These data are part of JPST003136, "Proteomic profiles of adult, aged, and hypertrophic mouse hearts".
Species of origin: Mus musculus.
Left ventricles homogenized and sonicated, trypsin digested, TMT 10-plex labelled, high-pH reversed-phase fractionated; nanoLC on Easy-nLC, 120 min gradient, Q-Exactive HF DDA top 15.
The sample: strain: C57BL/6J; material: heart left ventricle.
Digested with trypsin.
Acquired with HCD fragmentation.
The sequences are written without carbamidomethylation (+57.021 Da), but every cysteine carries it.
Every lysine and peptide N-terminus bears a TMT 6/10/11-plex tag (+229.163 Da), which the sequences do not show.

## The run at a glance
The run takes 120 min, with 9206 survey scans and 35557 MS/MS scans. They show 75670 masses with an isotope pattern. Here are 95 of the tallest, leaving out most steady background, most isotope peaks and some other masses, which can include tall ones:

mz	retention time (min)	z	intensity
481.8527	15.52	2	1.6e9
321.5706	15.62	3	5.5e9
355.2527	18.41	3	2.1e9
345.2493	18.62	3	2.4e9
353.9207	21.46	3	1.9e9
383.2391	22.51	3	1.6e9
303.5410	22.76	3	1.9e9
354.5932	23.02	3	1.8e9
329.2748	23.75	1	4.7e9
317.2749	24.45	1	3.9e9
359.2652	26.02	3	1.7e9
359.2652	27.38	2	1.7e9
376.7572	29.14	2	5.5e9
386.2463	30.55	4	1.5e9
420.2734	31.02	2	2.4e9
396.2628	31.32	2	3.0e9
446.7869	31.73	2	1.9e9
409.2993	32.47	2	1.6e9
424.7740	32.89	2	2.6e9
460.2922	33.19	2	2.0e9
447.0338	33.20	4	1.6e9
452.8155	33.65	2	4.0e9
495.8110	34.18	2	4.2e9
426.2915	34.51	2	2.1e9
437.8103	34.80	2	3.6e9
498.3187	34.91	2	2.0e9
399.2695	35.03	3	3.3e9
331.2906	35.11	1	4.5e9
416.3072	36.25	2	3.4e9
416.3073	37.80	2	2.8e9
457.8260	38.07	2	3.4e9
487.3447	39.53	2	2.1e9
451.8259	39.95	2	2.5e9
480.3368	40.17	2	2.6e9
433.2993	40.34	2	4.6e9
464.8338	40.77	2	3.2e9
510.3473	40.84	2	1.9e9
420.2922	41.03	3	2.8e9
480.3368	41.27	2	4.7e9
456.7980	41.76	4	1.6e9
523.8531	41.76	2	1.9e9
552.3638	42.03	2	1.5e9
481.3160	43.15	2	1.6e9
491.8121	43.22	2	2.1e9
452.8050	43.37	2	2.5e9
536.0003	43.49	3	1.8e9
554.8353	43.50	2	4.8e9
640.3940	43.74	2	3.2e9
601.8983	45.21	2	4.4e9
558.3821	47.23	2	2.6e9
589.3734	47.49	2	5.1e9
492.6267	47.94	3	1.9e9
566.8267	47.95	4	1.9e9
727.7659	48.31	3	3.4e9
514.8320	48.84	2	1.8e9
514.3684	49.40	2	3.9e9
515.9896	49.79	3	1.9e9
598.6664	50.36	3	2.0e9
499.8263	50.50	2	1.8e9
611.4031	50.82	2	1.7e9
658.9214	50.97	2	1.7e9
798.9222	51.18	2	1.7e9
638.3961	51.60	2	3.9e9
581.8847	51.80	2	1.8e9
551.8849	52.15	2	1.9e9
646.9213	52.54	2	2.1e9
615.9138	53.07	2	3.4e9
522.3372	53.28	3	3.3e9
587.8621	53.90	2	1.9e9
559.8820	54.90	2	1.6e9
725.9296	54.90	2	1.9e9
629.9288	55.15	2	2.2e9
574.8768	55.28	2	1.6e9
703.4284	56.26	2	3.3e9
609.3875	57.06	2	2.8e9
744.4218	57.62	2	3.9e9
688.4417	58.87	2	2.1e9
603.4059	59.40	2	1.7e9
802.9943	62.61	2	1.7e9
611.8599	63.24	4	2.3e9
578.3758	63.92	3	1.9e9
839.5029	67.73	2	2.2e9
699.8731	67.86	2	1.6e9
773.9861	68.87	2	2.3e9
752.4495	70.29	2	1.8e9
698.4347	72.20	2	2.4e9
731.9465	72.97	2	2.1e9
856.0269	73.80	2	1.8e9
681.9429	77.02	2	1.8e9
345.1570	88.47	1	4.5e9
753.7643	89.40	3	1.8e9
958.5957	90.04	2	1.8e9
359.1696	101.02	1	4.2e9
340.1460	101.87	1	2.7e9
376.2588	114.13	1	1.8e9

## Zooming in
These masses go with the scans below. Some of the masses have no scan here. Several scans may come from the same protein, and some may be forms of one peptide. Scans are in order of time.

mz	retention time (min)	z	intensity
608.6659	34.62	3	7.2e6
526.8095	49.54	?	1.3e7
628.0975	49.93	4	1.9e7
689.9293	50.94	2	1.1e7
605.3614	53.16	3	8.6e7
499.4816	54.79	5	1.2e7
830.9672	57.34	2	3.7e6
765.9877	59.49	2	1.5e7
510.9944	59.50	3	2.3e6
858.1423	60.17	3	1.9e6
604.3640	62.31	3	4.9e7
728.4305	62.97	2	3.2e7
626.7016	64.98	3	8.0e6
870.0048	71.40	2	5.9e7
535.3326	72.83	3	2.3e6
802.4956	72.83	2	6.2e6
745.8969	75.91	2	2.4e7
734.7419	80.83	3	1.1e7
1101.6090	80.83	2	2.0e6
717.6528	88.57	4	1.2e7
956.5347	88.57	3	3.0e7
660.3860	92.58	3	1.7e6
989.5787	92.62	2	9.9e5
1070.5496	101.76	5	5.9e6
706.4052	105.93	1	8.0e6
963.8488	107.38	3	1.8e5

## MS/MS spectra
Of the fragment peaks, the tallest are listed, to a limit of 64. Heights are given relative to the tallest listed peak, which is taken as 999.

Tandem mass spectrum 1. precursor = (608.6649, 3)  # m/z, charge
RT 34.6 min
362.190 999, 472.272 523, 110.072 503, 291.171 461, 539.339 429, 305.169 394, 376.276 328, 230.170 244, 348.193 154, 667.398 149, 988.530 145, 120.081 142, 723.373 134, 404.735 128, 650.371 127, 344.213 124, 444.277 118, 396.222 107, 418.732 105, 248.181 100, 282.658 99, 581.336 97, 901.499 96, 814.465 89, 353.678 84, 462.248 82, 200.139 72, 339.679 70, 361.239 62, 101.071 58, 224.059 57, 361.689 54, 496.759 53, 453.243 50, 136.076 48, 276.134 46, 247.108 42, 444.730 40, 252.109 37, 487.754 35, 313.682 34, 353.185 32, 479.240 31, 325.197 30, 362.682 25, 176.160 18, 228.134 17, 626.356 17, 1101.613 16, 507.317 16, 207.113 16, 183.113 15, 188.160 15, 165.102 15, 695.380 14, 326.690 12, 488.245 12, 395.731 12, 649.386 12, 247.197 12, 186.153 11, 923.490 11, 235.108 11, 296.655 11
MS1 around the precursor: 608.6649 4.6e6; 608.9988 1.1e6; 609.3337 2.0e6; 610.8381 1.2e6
Best match: NQHNISSFQYK 99%
Fragment assignments:
y1+: 376.276
y2+: 539.339
y3+: 667.398
y4+: 814.465
y5+: 901.499
y6+: 988.530
y7+: 1101.613
b1+: 344.213
b2+: 472.272
b3++: 305.169
b4+: 723.373
b4++: 362.190
b5++: 418.732
b6+: 923.490
b6++: 462.248
y3-H2O+: 649.386
y3-NH3+: 650.371
b3-NH3++: 296.655
b4-H2O++: 353.185
b4-NH3++: 353.678
b6-H2O++: 453.243
b7-H2O++: 496.759
a2+: 444.277
a3+: 581.336
a4+: 695.380
internal NI-CO: 200.139
internal SF-CO: 207.113
internal NI: 228.134
internal SF: 235.108
internal HN: 252.109
internal FQ: 276.134
immonium Q: 101.071
immonium H: 110.072
immonium F: 120.081
immonium Y: 136.076
intact tag: 230.170

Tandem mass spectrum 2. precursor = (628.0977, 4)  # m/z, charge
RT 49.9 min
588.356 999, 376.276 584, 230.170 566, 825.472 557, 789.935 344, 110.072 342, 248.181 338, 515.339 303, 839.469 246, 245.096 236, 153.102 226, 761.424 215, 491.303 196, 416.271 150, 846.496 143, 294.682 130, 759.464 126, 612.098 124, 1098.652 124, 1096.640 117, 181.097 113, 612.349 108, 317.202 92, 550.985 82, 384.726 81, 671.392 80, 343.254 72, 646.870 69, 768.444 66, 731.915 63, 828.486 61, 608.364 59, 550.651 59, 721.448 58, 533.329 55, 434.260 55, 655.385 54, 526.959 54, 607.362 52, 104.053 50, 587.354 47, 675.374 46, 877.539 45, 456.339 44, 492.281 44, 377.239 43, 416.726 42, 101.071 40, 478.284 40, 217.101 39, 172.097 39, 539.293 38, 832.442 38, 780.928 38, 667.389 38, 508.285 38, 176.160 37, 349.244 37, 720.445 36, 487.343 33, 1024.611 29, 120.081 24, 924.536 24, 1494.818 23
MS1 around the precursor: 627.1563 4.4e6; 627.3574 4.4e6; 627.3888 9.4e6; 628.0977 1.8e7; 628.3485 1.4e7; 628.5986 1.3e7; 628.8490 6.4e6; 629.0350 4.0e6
Best match: SVVLMSHLGRPDGVPM(ox)PDK 99%
Fragment assignments:
y1+: 376.276
y2+: 491.303
y3+: 588.356
y3++: 294.682
y5+: 832.442
y5++: 416.726
b1+: 317.202
b2+: 416.271
b3+: 515.339
b5+: 759.464
b6+: 846.496
b7++: 492.281
b8+: 1096.640
b10++: 655.385
b12++: 761.424
b13++: 789.935
b13+++: 526.959
b14++: 839.469
y4-CH4SO+: 671.392
y5-CH4SO+: 768.444
y5-CH4SO++: 384.726
y7-CH4SO+: 924.536
b6-H2O+: 828.486
b10-NH3++: 646.870
b13-H2O++: 780.928
a3+: 487.343
prec-CH4SO++++: 612.098
internal PM(ox)-CO: 217.101
internal PM(ox): 245.096
immonium M: 104.053
immonium H: 110.072
intact tag: 230.170
prec-CH4SO++++ iso1: 612.349

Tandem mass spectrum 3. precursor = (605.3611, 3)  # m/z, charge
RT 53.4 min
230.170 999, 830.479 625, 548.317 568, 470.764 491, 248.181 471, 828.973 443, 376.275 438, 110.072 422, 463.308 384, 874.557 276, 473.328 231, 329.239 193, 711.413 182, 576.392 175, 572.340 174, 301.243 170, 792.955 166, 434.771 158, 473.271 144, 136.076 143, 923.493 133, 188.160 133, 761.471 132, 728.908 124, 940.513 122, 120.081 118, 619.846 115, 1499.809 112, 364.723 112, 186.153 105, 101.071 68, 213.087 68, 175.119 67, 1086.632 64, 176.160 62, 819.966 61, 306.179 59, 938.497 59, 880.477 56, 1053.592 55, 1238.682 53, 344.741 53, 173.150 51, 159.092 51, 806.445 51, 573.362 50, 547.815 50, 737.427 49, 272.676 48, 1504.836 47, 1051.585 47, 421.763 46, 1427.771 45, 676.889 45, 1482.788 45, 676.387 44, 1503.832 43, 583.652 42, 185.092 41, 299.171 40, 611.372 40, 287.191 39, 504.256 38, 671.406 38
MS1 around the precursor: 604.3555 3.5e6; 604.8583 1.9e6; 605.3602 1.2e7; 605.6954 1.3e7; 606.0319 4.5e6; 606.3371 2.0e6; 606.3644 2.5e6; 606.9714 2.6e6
Best match: GWVRPDLGQLSK 99%
Fragment assignments:
y1+: 376.275
y2+: 463.308
y3+: 576.392
y5+: 761.471
y6+: 874.557
y8+: 1086.632
y10++: 671.406
b1+: 287.191
b2+: 473.271
b3+: 572.340
b4++: 364.723
b6+: 940.513
b6++: 470.764
b9+: 1238.682
b9++: 619.846
b10++: 676.387
b4-NH3+: 711.413
b6-NH3+: 923.493
internal LGQ: 299.171
immonium Q: 101.071
immonium W: 159.092
intact tag: 230.170
b10++ iso1: 676.889

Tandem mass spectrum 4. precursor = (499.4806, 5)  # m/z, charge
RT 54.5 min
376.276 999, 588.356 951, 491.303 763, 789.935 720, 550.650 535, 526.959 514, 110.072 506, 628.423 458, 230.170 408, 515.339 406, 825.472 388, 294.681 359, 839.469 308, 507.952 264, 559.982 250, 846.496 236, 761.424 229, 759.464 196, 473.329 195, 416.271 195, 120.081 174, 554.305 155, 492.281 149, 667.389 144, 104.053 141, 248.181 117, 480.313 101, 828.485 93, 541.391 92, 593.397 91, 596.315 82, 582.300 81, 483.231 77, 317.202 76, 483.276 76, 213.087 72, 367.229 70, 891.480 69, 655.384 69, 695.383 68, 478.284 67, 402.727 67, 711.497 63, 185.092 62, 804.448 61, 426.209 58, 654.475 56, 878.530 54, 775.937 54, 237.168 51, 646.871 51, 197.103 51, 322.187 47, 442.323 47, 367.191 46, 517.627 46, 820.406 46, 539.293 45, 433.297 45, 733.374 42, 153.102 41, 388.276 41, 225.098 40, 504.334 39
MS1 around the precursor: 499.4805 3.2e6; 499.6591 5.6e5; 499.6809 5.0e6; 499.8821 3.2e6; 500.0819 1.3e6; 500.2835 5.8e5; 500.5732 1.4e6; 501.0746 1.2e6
Compared with scan 2, the neutral mass is about 16.00 Da lighter. The peaks in common include that scan's b12++, b13++, b13+++, b14++, y1+, y2+, y3+ and y3++.
Best match: SVVLMSHLGRPDGVPMPDK 99%
Fragment assignments:
y1+: 376.276
y2+: 491.303
y3+: 588.356
y3++: 294.681
b1+: 317.202
b2+: 416.271
b3+: 515.339
b4+: 628.423
b5+: 759.464
b6+: 846.496
b7++: 492.281
b10++: 655.384
b12++: 761.424
b12+++: 507.952
b13++: 789.935
b13+++: 526.959
b14++: 839.469
b14+++: 559.982
b6-H2O+: 828.485
b7-H2O++: 483.276
b10-NH3++: 646.871
a2+: 388.276
internal PD-CO: 185.092
internal SH-CO: 197.103
internal PD: 213.087
internal SH: 225.098
internal GRPD: 426.209
immonium M: 104.053
immonium H: 110.072
intact tag: 230.170

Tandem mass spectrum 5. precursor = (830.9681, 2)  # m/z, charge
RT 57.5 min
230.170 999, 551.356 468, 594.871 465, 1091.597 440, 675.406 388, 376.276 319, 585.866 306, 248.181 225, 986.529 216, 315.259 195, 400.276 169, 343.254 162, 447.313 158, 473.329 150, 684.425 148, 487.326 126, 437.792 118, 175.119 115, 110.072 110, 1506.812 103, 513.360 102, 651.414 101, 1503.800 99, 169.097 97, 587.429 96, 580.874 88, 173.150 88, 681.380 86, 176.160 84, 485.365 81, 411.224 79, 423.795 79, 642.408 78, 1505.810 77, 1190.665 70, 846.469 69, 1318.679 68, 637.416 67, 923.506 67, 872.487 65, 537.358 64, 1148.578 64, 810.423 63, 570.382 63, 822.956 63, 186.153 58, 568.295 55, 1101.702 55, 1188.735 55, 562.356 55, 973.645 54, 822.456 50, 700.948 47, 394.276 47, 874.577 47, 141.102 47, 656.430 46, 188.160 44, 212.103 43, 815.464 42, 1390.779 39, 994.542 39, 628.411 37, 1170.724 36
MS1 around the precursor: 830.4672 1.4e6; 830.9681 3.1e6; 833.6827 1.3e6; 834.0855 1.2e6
Best match: IGLGNMGNPMAK 99%
Fragment assignments:
y1+: 376.276
y2+: 447.313
y4+: 675.406
y6+: 846.469
y9+: 1148.578
y11+: 1318.679
b1+: 343.254
b2+: 400.276
b3+: 513.360
b4+: 570.382
b5+: 684.425
b6+: 815.464
b7+: 872.487
b8+: 986.529
a1+: 315.259
a3+: 485.365
a5+: 656.430
prec-NH3++: 822.456
intact tag: 230.170
prec-NH3++ iso1: 822.956

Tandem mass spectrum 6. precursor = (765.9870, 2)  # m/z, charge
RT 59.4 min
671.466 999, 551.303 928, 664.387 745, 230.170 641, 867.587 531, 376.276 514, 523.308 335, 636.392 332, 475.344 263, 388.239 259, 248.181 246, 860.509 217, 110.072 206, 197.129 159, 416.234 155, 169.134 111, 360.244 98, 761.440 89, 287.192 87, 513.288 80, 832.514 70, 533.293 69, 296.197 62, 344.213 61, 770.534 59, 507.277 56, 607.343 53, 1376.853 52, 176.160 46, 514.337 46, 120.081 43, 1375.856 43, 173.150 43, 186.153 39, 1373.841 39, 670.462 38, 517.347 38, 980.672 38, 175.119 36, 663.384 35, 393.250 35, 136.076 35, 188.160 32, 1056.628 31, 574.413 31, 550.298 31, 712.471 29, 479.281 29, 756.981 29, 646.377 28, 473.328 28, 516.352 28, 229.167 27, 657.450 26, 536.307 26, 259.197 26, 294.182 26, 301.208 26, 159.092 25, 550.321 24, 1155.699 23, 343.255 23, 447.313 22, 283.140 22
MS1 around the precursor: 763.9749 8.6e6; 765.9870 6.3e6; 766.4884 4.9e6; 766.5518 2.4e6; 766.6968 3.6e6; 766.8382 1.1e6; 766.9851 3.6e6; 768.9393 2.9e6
Best match: GTYIPVPVVK 99%
Fragment assignments:
y1+: 376.276
y2+: 475.344
y3+: 574.413
y4+: 671.466
y5+: 770.534
y6+: 867.587
y7+: 980.672
b1+: 287.192
b2+: 388.239
b3+: 551.303
b4+: 664.387
b5+: 761.440
b6+: 860.509
b8+: 1056.628
b9+: 1155.699
b3-H2O+: 533.293
b4-H2O+: 646.377
a1+: 259.197
a2+: 360.244
a3+: 523.308
a4+: 636.392
a6+: 832.514
prec-H2O++: 756.981
internal PV-CO: 169.134
internal PV: 197.129
internal PVP: 294.182
internal VPV: 296.197
internal PVPV: 393.250
immonium Y: 136.076
intact tag: 230.170

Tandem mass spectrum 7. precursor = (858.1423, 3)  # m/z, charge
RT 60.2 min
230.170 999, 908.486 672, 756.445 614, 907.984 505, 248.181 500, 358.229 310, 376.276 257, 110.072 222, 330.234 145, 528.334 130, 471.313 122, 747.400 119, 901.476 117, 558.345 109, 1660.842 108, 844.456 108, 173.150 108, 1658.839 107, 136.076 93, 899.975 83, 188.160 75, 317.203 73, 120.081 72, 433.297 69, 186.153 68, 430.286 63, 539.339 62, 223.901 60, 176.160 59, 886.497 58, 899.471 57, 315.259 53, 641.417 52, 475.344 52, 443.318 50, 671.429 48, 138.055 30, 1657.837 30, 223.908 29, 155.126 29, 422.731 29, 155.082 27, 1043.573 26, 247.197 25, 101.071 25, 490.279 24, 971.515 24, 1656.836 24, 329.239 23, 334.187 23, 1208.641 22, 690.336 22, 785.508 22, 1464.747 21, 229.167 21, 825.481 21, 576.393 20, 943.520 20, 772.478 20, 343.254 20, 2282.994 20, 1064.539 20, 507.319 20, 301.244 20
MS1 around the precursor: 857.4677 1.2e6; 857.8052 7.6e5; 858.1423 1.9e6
Best match: QIGIDPPRGVLMYGPPGCGK via the M+2 peak 99%
Fragment assignments:
y1+: 376.276
y2+: 433.297
y5+: 747.400
y6+: 844.456
y6++: 422.731
y7+: 901.476
y8+: 1064.539
y12+: 1464.747
y15++: 907.984
b1+: 358.229
b2+: 471.313
b3+: 528.334
b4+: 641.417
b5+: 756.445
y15-NH3++: 899.471
a1+: 330.234
a2+: 443.318
immonium Q: 101.071
immonium Y: 136.076
intact tag: 230.170
y15-NH3++ iso1: 899.975
y15++ iso1: 908.486

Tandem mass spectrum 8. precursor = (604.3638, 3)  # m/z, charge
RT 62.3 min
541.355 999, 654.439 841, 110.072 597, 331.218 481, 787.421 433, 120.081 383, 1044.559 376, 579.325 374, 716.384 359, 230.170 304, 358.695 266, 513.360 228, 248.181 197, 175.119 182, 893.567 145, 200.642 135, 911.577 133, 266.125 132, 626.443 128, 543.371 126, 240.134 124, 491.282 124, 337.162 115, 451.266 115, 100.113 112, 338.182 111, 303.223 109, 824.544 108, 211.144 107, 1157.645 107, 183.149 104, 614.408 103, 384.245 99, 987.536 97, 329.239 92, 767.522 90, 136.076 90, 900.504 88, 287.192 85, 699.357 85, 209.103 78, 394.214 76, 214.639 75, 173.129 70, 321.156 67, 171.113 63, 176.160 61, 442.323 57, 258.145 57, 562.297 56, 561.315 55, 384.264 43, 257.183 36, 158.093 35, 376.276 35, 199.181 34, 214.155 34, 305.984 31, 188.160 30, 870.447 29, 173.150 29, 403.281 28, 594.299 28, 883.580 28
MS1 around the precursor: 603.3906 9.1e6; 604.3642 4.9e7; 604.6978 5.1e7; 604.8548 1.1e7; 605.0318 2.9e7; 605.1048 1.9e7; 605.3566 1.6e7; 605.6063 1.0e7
Best match: TPILLGSLAHQIYR 99%
Fragment assignments:
y1+: 175.119
y2+: 338.182
y3+: 451.266
y4+: 579.325
y5+: 716.384
y5++: 358.695
y6+: 787.421
y6++: 394.214
y7+: 900.504
y8+: 987.536
y9+: 1044.559
y10+: 1157.645
b1+: 331.218
b3+: 541.355
b4+: 654.439
b5+: 767.522
b6+: 824.544
b7+: 911.577
y1-NH3+: 158.093
y2-NH3+: 321.156
y4-H2O+: 561.315
y4-NH3+: 562.297
y5-NH3+: 699.357
b7-H2O+: 893.567
a1+: 303.223
a3+: 513.360
a4+: 626.443
a7+: 883.580
internal LG: 171.113
internal PI-CO: 183.149
internal AH: 209.103
internal PI: 211.144
internal LGS-H2O: 240.134
internal LGS: 258.145
internal HQ: 266.125
internal AHQ: 337.162
immonium H: 110.072
immonium Y: 136.076
intact tag: 230.170

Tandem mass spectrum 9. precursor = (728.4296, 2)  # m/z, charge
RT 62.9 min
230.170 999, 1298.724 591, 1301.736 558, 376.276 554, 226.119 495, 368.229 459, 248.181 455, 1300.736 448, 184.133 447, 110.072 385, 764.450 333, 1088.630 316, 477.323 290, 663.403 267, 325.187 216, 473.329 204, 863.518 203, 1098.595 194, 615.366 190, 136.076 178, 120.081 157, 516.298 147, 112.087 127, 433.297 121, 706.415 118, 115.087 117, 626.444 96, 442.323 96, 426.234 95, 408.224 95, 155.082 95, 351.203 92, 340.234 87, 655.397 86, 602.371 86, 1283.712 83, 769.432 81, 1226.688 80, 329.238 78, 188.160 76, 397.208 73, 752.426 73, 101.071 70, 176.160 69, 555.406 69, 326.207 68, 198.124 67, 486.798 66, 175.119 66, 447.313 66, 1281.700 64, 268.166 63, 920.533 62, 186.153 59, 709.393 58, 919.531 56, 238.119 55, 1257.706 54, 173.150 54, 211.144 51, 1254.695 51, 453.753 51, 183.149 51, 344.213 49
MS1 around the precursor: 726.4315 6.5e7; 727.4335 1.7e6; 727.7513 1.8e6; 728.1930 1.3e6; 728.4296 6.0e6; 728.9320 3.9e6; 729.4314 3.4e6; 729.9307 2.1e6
Best match: unidentified

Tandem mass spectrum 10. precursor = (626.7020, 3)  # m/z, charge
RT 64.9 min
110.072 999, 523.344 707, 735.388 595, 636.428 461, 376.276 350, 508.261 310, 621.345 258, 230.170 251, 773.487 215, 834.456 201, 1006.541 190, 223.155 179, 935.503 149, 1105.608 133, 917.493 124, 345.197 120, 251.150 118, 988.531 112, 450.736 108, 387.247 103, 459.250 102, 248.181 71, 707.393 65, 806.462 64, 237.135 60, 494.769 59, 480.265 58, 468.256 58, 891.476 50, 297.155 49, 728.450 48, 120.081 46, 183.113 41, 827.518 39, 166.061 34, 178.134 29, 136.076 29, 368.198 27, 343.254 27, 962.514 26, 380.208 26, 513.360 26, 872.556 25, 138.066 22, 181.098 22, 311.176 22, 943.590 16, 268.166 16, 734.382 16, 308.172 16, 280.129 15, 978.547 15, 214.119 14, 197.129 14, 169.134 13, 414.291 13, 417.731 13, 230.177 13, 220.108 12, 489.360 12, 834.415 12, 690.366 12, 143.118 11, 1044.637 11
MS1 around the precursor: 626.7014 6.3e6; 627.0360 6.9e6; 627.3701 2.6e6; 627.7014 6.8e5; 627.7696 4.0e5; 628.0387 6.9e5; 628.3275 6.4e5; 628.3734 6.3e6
Best match: DYLNVTAVHLFK 99%
Fragment assignments:
y1+: 376.276
y2+: 523.344
y3+: 636.428
y4+: 773.487
y4++: 387.247
y5+: 872.556
y6+: 943.590
y7+: 1044.637
b1+: 345.197
b2+: 508.261
b3+: 621.345
b4+: 735.388
b5+: 834.456
b6+: 935.503
b7+: 1006.541
b8+: 1105.608
b6-H2O+: 917.493
b7-H2O+: 988.531
a2+: 480.265
a4+: 707.393
a5+: 806.462
a7+: 978.547
internal NV: 214.119
internal HL-CO: 223.155
internal VH: 237.135
internal HL: 251.150
internal AVH: 308.172
immonium H: 110.072
immonium F: 120.081
immonium Y: 136.076
intact tag: 230.170

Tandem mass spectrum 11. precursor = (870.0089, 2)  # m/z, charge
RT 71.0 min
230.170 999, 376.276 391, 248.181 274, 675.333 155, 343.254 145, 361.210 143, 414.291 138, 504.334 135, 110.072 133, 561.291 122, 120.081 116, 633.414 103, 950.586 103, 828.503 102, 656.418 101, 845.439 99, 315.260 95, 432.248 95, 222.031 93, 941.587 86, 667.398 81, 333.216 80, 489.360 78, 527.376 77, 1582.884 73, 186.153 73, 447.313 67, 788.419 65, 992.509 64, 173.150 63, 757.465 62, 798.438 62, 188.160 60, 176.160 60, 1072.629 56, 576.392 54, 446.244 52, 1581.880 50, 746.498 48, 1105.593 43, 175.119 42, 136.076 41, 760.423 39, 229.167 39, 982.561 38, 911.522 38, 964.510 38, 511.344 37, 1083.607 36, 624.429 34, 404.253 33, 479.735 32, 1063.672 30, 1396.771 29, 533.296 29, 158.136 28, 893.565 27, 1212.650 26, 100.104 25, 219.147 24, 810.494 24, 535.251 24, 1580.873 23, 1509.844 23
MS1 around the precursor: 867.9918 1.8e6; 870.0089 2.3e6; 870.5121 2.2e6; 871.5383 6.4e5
Best match: LALETALMYGAK 90%
Fragment assignments:
y1+: 376.276
y2+: 447.313
y3+: 504.334
y4+: 667.398
y5+: 798.438
y6+: 911.522
y7+: 982.561
y8+: 1083.607
y9+: 1212.650
y11+: 1396.771
b1+: 343.254
b2+: 414.291
b3+: 527.376
b4+: 656.418
b5+: 757.465
b6+: 828.503
b7+: 941.587
b8+: 1072.629
y8-H2O++: 533.296
b6-H2O+: 810.494
a1+: 315.260
immonium Y: 136.076
intact tag: 230.170
Probably mixed in: MAENLGFLGSLK (2+), giving b2+ 432.248, y2+ 489.360, b3+ 561.291, y3+ 576.392, y4+ 633.414, b4+ 675.333, y5+ 746.498, b5+ 788.419, b6+ 845.439, y6+ 893.565, y7+ 950.586, b7+ 992.509, y8+ 1063.672, b8+ 1105.593

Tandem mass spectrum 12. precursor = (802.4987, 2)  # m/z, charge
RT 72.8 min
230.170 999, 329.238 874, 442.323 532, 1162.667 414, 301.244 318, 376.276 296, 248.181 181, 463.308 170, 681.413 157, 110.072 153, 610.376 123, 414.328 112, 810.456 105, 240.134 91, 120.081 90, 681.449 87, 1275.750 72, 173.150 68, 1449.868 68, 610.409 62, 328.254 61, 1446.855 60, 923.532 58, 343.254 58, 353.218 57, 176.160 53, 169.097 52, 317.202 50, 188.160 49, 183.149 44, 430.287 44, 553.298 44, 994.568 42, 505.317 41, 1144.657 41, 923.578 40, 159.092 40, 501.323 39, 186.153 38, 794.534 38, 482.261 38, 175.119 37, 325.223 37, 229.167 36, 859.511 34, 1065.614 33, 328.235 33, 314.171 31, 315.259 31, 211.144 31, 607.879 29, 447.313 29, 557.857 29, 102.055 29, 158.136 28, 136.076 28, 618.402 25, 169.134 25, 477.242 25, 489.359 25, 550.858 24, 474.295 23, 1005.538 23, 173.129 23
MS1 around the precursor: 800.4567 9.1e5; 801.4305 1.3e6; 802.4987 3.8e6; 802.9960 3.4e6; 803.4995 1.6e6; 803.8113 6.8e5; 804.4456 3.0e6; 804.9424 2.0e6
Best match: VIPAALEAFSK 99%
Fragment assignments:
y1+: 376.276
y2+: 463.308
y3+: 610.376
y4+: 681.413
y5+: 810.456
y6+: 923.532
y7+: 994.568
y8+: 1065.614
y9+: 1162.667
y10+: 1275.750
b1+: 329.238
b2+: 442.323
b4+: 610.409
b5+: 681.449
b6+: 794.534
b7+: 923.578
y9-H2O+: 1144.657
a1+: 301.244
a2+: 414.328
internal PA: 169.097
internal IP-CO: 183.149
internal IP: 211.144
internal PAA: 240.134
internal ALE: 314.171
internal IPAA: 353.218
internal PAALE: 482.261
internal PAALEA: 553.298
immonium E: 102.055
immonium F: 120.081
intact tag: 230.170

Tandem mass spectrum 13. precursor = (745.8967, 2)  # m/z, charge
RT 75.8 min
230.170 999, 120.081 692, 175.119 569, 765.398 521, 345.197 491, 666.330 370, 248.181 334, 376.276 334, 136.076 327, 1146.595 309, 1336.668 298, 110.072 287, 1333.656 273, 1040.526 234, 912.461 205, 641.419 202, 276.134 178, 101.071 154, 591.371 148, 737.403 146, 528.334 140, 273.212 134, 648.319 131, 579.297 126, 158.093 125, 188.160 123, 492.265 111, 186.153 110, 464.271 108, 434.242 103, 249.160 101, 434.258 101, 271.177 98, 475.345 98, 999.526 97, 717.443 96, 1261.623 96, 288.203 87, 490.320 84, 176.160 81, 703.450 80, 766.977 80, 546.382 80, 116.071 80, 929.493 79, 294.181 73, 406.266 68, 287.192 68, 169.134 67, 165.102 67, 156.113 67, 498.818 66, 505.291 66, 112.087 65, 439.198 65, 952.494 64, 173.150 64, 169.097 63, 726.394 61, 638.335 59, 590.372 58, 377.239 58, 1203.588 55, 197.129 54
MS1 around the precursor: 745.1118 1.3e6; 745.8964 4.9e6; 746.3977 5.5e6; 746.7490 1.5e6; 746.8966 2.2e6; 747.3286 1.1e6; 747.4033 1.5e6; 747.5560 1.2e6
Best match: DFSSVFQYLR 99%
Fragment assignments:
y1+: 175.119
y2+: 288.203
y5+: 726.394
y8+: 999.526
y9+: 1146.595
b1+: 345.197
b2+: 492.265
b3+: 579.297
b4+: 666.330
b5+: 765.398
b6+: 912.461
b7+: 1040.526
b8+: 1203.588
y1-NH3+: 158.093
y2-NH3+: 271.177
y3-NH3+: 434.242
b4-H2O+: 648.319
a2+: 464.271
a4+: 638.335
a5+: 737.403
internal FQ: 276.134
internal FQY: 439.198
immonium Q: 101.071
immonium R-NH3: 112.087
immonium F: 120.081
immonium Y: 136.076
intact tag: 230.170

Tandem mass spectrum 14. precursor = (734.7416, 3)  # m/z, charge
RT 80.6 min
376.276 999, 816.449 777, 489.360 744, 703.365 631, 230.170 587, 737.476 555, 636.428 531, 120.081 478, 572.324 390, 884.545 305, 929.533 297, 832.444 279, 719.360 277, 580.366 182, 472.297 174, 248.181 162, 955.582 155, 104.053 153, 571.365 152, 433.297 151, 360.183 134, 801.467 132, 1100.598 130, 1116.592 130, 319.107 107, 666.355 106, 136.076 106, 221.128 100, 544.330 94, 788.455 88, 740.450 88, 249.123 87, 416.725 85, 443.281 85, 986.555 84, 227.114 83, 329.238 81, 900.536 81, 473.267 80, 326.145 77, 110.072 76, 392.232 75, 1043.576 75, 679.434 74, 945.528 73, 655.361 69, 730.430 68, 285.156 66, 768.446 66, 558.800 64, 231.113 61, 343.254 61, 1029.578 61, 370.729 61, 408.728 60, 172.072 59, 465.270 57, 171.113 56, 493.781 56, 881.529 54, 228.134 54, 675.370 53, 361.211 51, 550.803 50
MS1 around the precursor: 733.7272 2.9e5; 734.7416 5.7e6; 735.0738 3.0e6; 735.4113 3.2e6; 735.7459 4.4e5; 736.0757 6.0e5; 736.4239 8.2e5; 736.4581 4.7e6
Best match: VNEMIIGGGM(ox)AFTFLK 99%
Fragment assignments:
y1+: 376.276
y2+: 489.360
y3+: 636.428
y4+: 737.476
y5+: 884.545
y6+: 955.582
b1+: 329.238
b2+: 443.281
b3+: 572.324
b4+: 703.365
b5+: 816.449
b6+: 929.533
b7+: 986.555
b8+: 1043.576
b9+: 1100.598
a3+: 544.330
a4+: 675.370
a5+: 788.455
internal IG: 171.113
internal GGG: 172.072
internal FT-CO: 221.128
internal IGG: 228.134
internal FT-H2O: 231.113
internal FT: 249.123
internal IGGG: 285.156
internal GGGM(ox): 319.107
immonium M: 104.053
immonium F: 120.081
intact tag: 230.170

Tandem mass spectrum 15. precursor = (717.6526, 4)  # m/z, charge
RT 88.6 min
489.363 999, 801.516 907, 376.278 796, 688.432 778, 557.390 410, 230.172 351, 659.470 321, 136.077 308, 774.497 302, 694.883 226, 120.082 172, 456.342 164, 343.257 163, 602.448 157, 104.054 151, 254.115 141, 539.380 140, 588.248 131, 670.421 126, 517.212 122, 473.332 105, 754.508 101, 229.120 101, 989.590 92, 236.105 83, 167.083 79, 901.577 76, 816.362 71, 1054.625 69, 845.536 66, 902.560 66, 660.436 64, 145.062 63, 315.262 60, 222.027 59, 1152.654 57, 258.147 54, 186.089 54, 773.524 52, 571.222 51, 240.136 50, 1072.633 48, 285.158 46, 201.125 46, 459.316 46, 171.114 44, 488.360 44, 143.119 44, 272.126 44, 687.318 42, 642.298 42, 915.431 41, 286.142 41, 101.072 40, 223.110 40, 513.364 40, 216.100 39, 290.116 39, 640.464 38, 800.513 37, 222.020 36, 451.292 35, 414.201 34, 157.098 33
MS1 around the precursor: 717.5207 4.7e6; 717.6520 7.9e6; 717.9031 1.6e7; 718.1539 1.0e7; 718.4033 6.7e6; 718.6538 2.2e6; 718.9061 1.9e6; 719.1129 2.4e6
Best match: IITMLPSSMNAVEVYSGAN(deam)GILK 90%
Fragment assignments:
y1+: 376.278
y2+: 489.363
y3+: 602.448
y4+: 659.470
y5+: 774.497
y6+: 845.536
y7+: 902.560
y8+: 989.590
y9+: 1152.654
b1+: 343.257
b2+: 456.342
b3+: 557.390
b4+: 688.432
b5+: 801.516
b8+: 1072.633
b3-H2O+: 539.380
b4-H2O+: 670.421
b8-H2O+: 1054.625
a1+: 315.262
a4+: 660.436
a5+: 773.524
internal AV-CO: 143.119
internal SG: 145.062
internal AV: 171.114
internal NA: 186.089
internal VE-CO: 201.125
internal SGA: 216.100
internal VE: 229.120
internal PSS-H2O: 254.115
internal PSS: 272.126
internal NAV: 285.158
internal N(deam)GI: 286.142
internal NAVE: 414.201
internal PSSMN: 517.212
internal PSSMNA: 588.248
immonium M: 104.054
immonium Y: 136.077
intact tag: 230.172

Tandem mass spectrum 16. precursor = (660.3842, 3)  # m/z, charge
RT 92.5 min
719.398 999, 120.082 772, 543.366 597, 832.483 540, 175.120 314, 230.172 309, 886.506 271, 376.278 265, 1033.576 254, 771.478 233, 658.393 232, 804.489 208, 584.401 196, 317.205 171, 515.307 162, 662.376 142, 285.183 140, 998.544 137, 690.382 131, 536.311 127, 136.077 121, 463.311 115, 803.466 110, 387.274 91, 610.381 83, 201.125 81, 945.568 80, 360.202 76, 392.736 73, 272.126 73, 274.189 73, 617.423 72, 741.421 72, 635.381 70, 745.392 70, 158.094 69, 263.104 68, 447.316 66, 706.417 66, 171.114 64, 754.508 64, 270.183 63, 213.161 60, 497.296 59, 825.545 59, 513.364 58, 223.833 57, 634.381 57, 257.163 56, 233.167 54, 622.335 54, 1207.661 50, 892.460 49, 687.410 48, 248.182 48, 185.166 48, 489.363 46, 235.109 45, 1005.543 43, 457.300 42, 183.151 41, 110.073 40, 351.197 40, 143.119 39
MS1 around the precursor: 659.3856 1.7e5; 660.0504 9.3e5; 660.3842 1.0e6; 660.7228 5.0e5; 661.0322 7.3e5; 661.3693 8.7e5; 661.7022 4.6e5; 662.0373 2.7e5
Best match: SPTFGLLFDIDGVLVR via the M+1 peak 99%
Fragment assignments:
y1+: 175.120
y2+: 274.189
y3+: 387.274
y5+: 543.366
y6+: 658.393
y7+: 771.478
y8+: 886.506
y9+: 1033.576
b1+: 317.205
b3+: 515.307
b4+: 662.376
b5+: 719.398
b6+: 832.483
b7+: 945.568
b9+: 1207.661
y1-NH3+: 158.094
y2-NH3+: 257.163
b3-H2O+: 497.296
a4+: 634.381
a6+: 804.489
internal GL-CO: 143.119
internal GL: 171.114
internal VL-CO: 185.166
internal VL: 213.161
internal FD-CO: 235.109
internal FD: 263.104
internal GVL: 270.183
internal DGV: 272.126
immonium F: 120.082
intact tag: 230.172
a4+ iso1: 635.381

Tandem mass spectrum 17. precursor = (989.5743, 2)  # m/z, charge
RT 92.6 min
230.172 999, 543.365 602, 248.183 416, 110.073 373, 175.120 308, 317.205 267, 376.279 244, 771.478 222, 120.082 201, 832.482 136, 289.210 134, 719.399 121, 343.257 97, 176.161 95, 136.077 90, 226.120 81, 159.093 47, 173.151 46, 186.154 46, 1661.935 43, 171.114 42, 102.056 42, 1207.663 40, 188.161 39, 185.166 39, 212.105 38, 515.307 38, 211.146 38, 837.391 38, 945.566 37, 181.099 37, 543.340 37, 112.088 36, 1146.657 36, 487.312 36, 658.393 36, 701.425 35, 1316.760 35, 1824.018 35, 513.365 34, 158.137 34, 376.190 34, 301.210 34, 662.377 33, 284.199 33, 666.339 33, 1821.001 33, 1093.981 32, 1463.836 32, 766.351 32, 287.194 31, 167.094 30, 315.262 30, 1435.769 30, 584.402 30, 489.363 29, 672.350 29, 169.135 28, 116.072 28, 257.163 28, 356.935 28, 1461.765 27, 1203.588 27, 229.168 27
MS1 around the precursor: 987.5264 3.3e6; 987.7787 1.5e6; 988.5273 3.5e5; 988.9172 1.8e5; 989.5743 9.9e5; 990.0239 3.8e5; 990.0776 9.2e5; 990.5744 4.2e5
Best match: SPTFGLLFDIDGVLVR 90%
Fragment assignments:
y1+: 175.120
y5+: 543.365
y6+: 658.393
y7+: 771.478
y10+: 1146.657
y12+: 1316.760
y13+: 1463.836
y15+: 1661.935
b1+: 317.205
b3+: 515.307
b4+: 662.377
b5+: 719.399
b6+: 832.482
b7+: 945.566
b9+: 1207.663
b11+: 1435.769
y2-NH3+: 257.163
a1+: 289.210
a3+: 487.312
internal GLL: 284.199
internal LFD: 376.190
immonium R-NH3: 112.088
immonium F: 120.082
intact tag: 230.172

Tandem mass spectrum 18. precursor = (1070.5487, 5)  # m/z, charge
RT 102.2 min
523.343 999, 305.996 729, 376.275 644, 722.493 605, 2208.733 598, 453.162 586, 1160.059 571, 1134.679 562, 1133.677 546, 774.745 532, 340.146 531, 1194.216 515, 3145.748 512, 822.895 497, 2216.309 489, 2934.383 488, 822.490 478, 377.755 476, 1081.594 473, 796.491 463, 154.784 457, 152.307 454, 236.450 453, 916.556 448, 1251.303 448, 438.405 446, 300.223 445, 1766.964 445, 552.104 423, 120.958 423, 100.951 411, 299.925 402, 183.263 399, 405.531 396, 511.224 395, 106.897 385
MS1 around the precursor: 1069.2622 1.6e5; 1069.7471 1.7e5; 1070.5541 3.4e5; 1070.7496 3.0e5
Best match: unassigned

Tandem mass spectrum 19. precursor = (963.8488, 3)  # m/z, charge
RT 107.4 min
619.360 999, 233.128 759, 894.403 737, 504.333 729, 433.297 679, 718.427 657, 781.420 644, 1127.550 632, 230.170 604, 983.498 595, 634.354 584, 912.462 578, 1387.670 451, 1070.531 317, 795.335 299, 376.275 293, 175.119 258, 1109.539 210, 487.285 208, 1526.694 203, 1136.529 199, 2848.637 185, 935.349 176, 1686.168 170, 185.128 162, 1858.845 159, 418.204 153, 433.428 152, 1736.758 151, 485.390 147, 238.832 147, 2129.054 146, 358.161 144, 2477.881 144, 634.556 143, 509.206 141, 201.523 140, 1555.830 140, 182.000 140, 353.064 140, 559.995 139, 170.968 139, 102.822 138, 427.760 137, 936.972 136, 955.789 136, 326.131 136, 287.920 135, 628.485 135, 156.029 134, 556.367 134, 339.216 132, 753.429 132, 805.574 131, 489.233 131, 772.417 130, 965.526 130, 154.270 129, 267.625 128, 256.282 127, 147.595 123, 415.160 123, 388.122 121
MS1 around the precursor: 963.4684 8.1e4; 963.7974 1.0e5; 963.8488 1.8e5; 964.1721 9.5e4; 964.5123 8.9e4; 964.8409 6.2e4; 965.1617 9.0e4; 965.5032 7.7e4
Best match: WAFFMASGPYLDEIAELVDAGK via the M+1 peak 90%
Fragment assignments:
y1+: 376.275
y2+: 433.297
y3+: 504.333
y4+: 619.360
y5+: 718.427
b2+: 487.285
b3+: 634.354
b4+: 781.420
b5+: 912.462
b6+: 983.498
b7+: 1070.531
b8+: 1127.550
b10+: 1387.670
b8-H2O+: 1109.539
a4+: 753.429
internal IA: 185.128
internal LDE: 358.161
internal PYLD: 489.233
intact tag: 230.170

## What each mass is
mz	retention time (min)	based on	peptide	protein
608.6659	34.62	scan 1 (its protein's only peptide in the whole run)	NQHNISSFQYK	Nebl (rests on one peptide)
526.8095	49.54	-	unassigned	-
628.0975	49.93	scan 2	SVVLMSHLGRPDGVPM(ox)PDK	Pgk1
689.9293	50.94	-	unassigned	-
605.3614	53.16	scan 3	GWVRPDLGQLSK	Ndufa8
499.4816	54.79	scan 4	SVVLMSHLGRPDGVPMPDK	Pgk1
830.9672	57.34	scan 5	IGLGNMGNPMAK	Hibadh
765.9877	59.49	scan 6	GTYIPVPVVK	F13a1
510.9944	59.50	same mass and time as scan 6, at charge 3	GTYIPVPVVK	F13a1
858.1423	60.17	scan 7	QIGIDPPRGVLMYGPPGCGK via the M+2 peak	Psmc4
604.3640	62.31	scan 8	TPILLGSLAHQIYR	Hibadh
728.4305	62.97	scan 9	unassigned	-
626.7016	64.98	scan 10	DYLNVTAVHLFK	F13a1
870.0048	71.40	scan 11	LALETALMYGAK	F13a1
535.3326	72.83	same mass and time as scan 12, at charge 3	VIPAALEAFSK	Hdhd5
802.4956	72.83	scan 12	VIPAALEAFSK	Hdhd5
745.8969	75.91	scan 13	DFSSVFQYLR	Hibadh
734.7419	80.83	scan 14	VNEMIIGGGM(ox)AFTFLK	Pgk1
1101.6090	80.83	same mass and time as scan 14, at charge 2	VNEMIIGGGM(ox)AFTFLK	Pgk1
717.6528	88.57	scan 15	IITMLPSSMNAVEVYSGAN(deam)GILK	Hibadh
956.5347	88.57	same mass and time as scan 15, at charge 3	IITMLPSSMNAVEVYSGAN(deam)GILK	Hibadh
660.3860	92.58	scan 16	SPTFGLLFDIDGVLVR via the M+1 peak	Hdhd5
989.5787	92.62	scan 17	SPTFGLLFDIDGVLVR	Hdhd5
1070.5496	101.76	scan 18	unassigned	-
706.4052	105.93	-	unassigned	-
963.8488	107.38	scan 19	WAFFMASGPYLDEIAELVDAGK via the M+1 peak	Rtn4ip1

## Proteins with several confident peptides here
- Scans 2, 4 and 14: 2 peptides of Phosphoglycerate kinase 1 (Pgk1, P09411). These scans cover residues 57-75 and 231-246 of its 417 residues.
- Scans 5, 8, 13 and 15: 4 peptides of 3-hydroxyisobutyrate dehydrogenase, mitochondrial (Hibadh, Q99L13). These scans cover residues 44-55, 98-120, 297-310 and 321-330 of its 335 residues.
- Scans 6, 10 and 11: 3 peptides of Coagulation factor XIII A chain (F13a1, Q8BH61). These scans cover residues 44-55, 115-124 and 493-504 of its 732 residues.
- Scans 12, 16 and 17: 2 peptides of Haloacid dehalogenase-like hydrolase domain-containing 5 (Hdhd5, Q91WM2). These scans cover residues 44-59 and 63-73 of its 419 residues.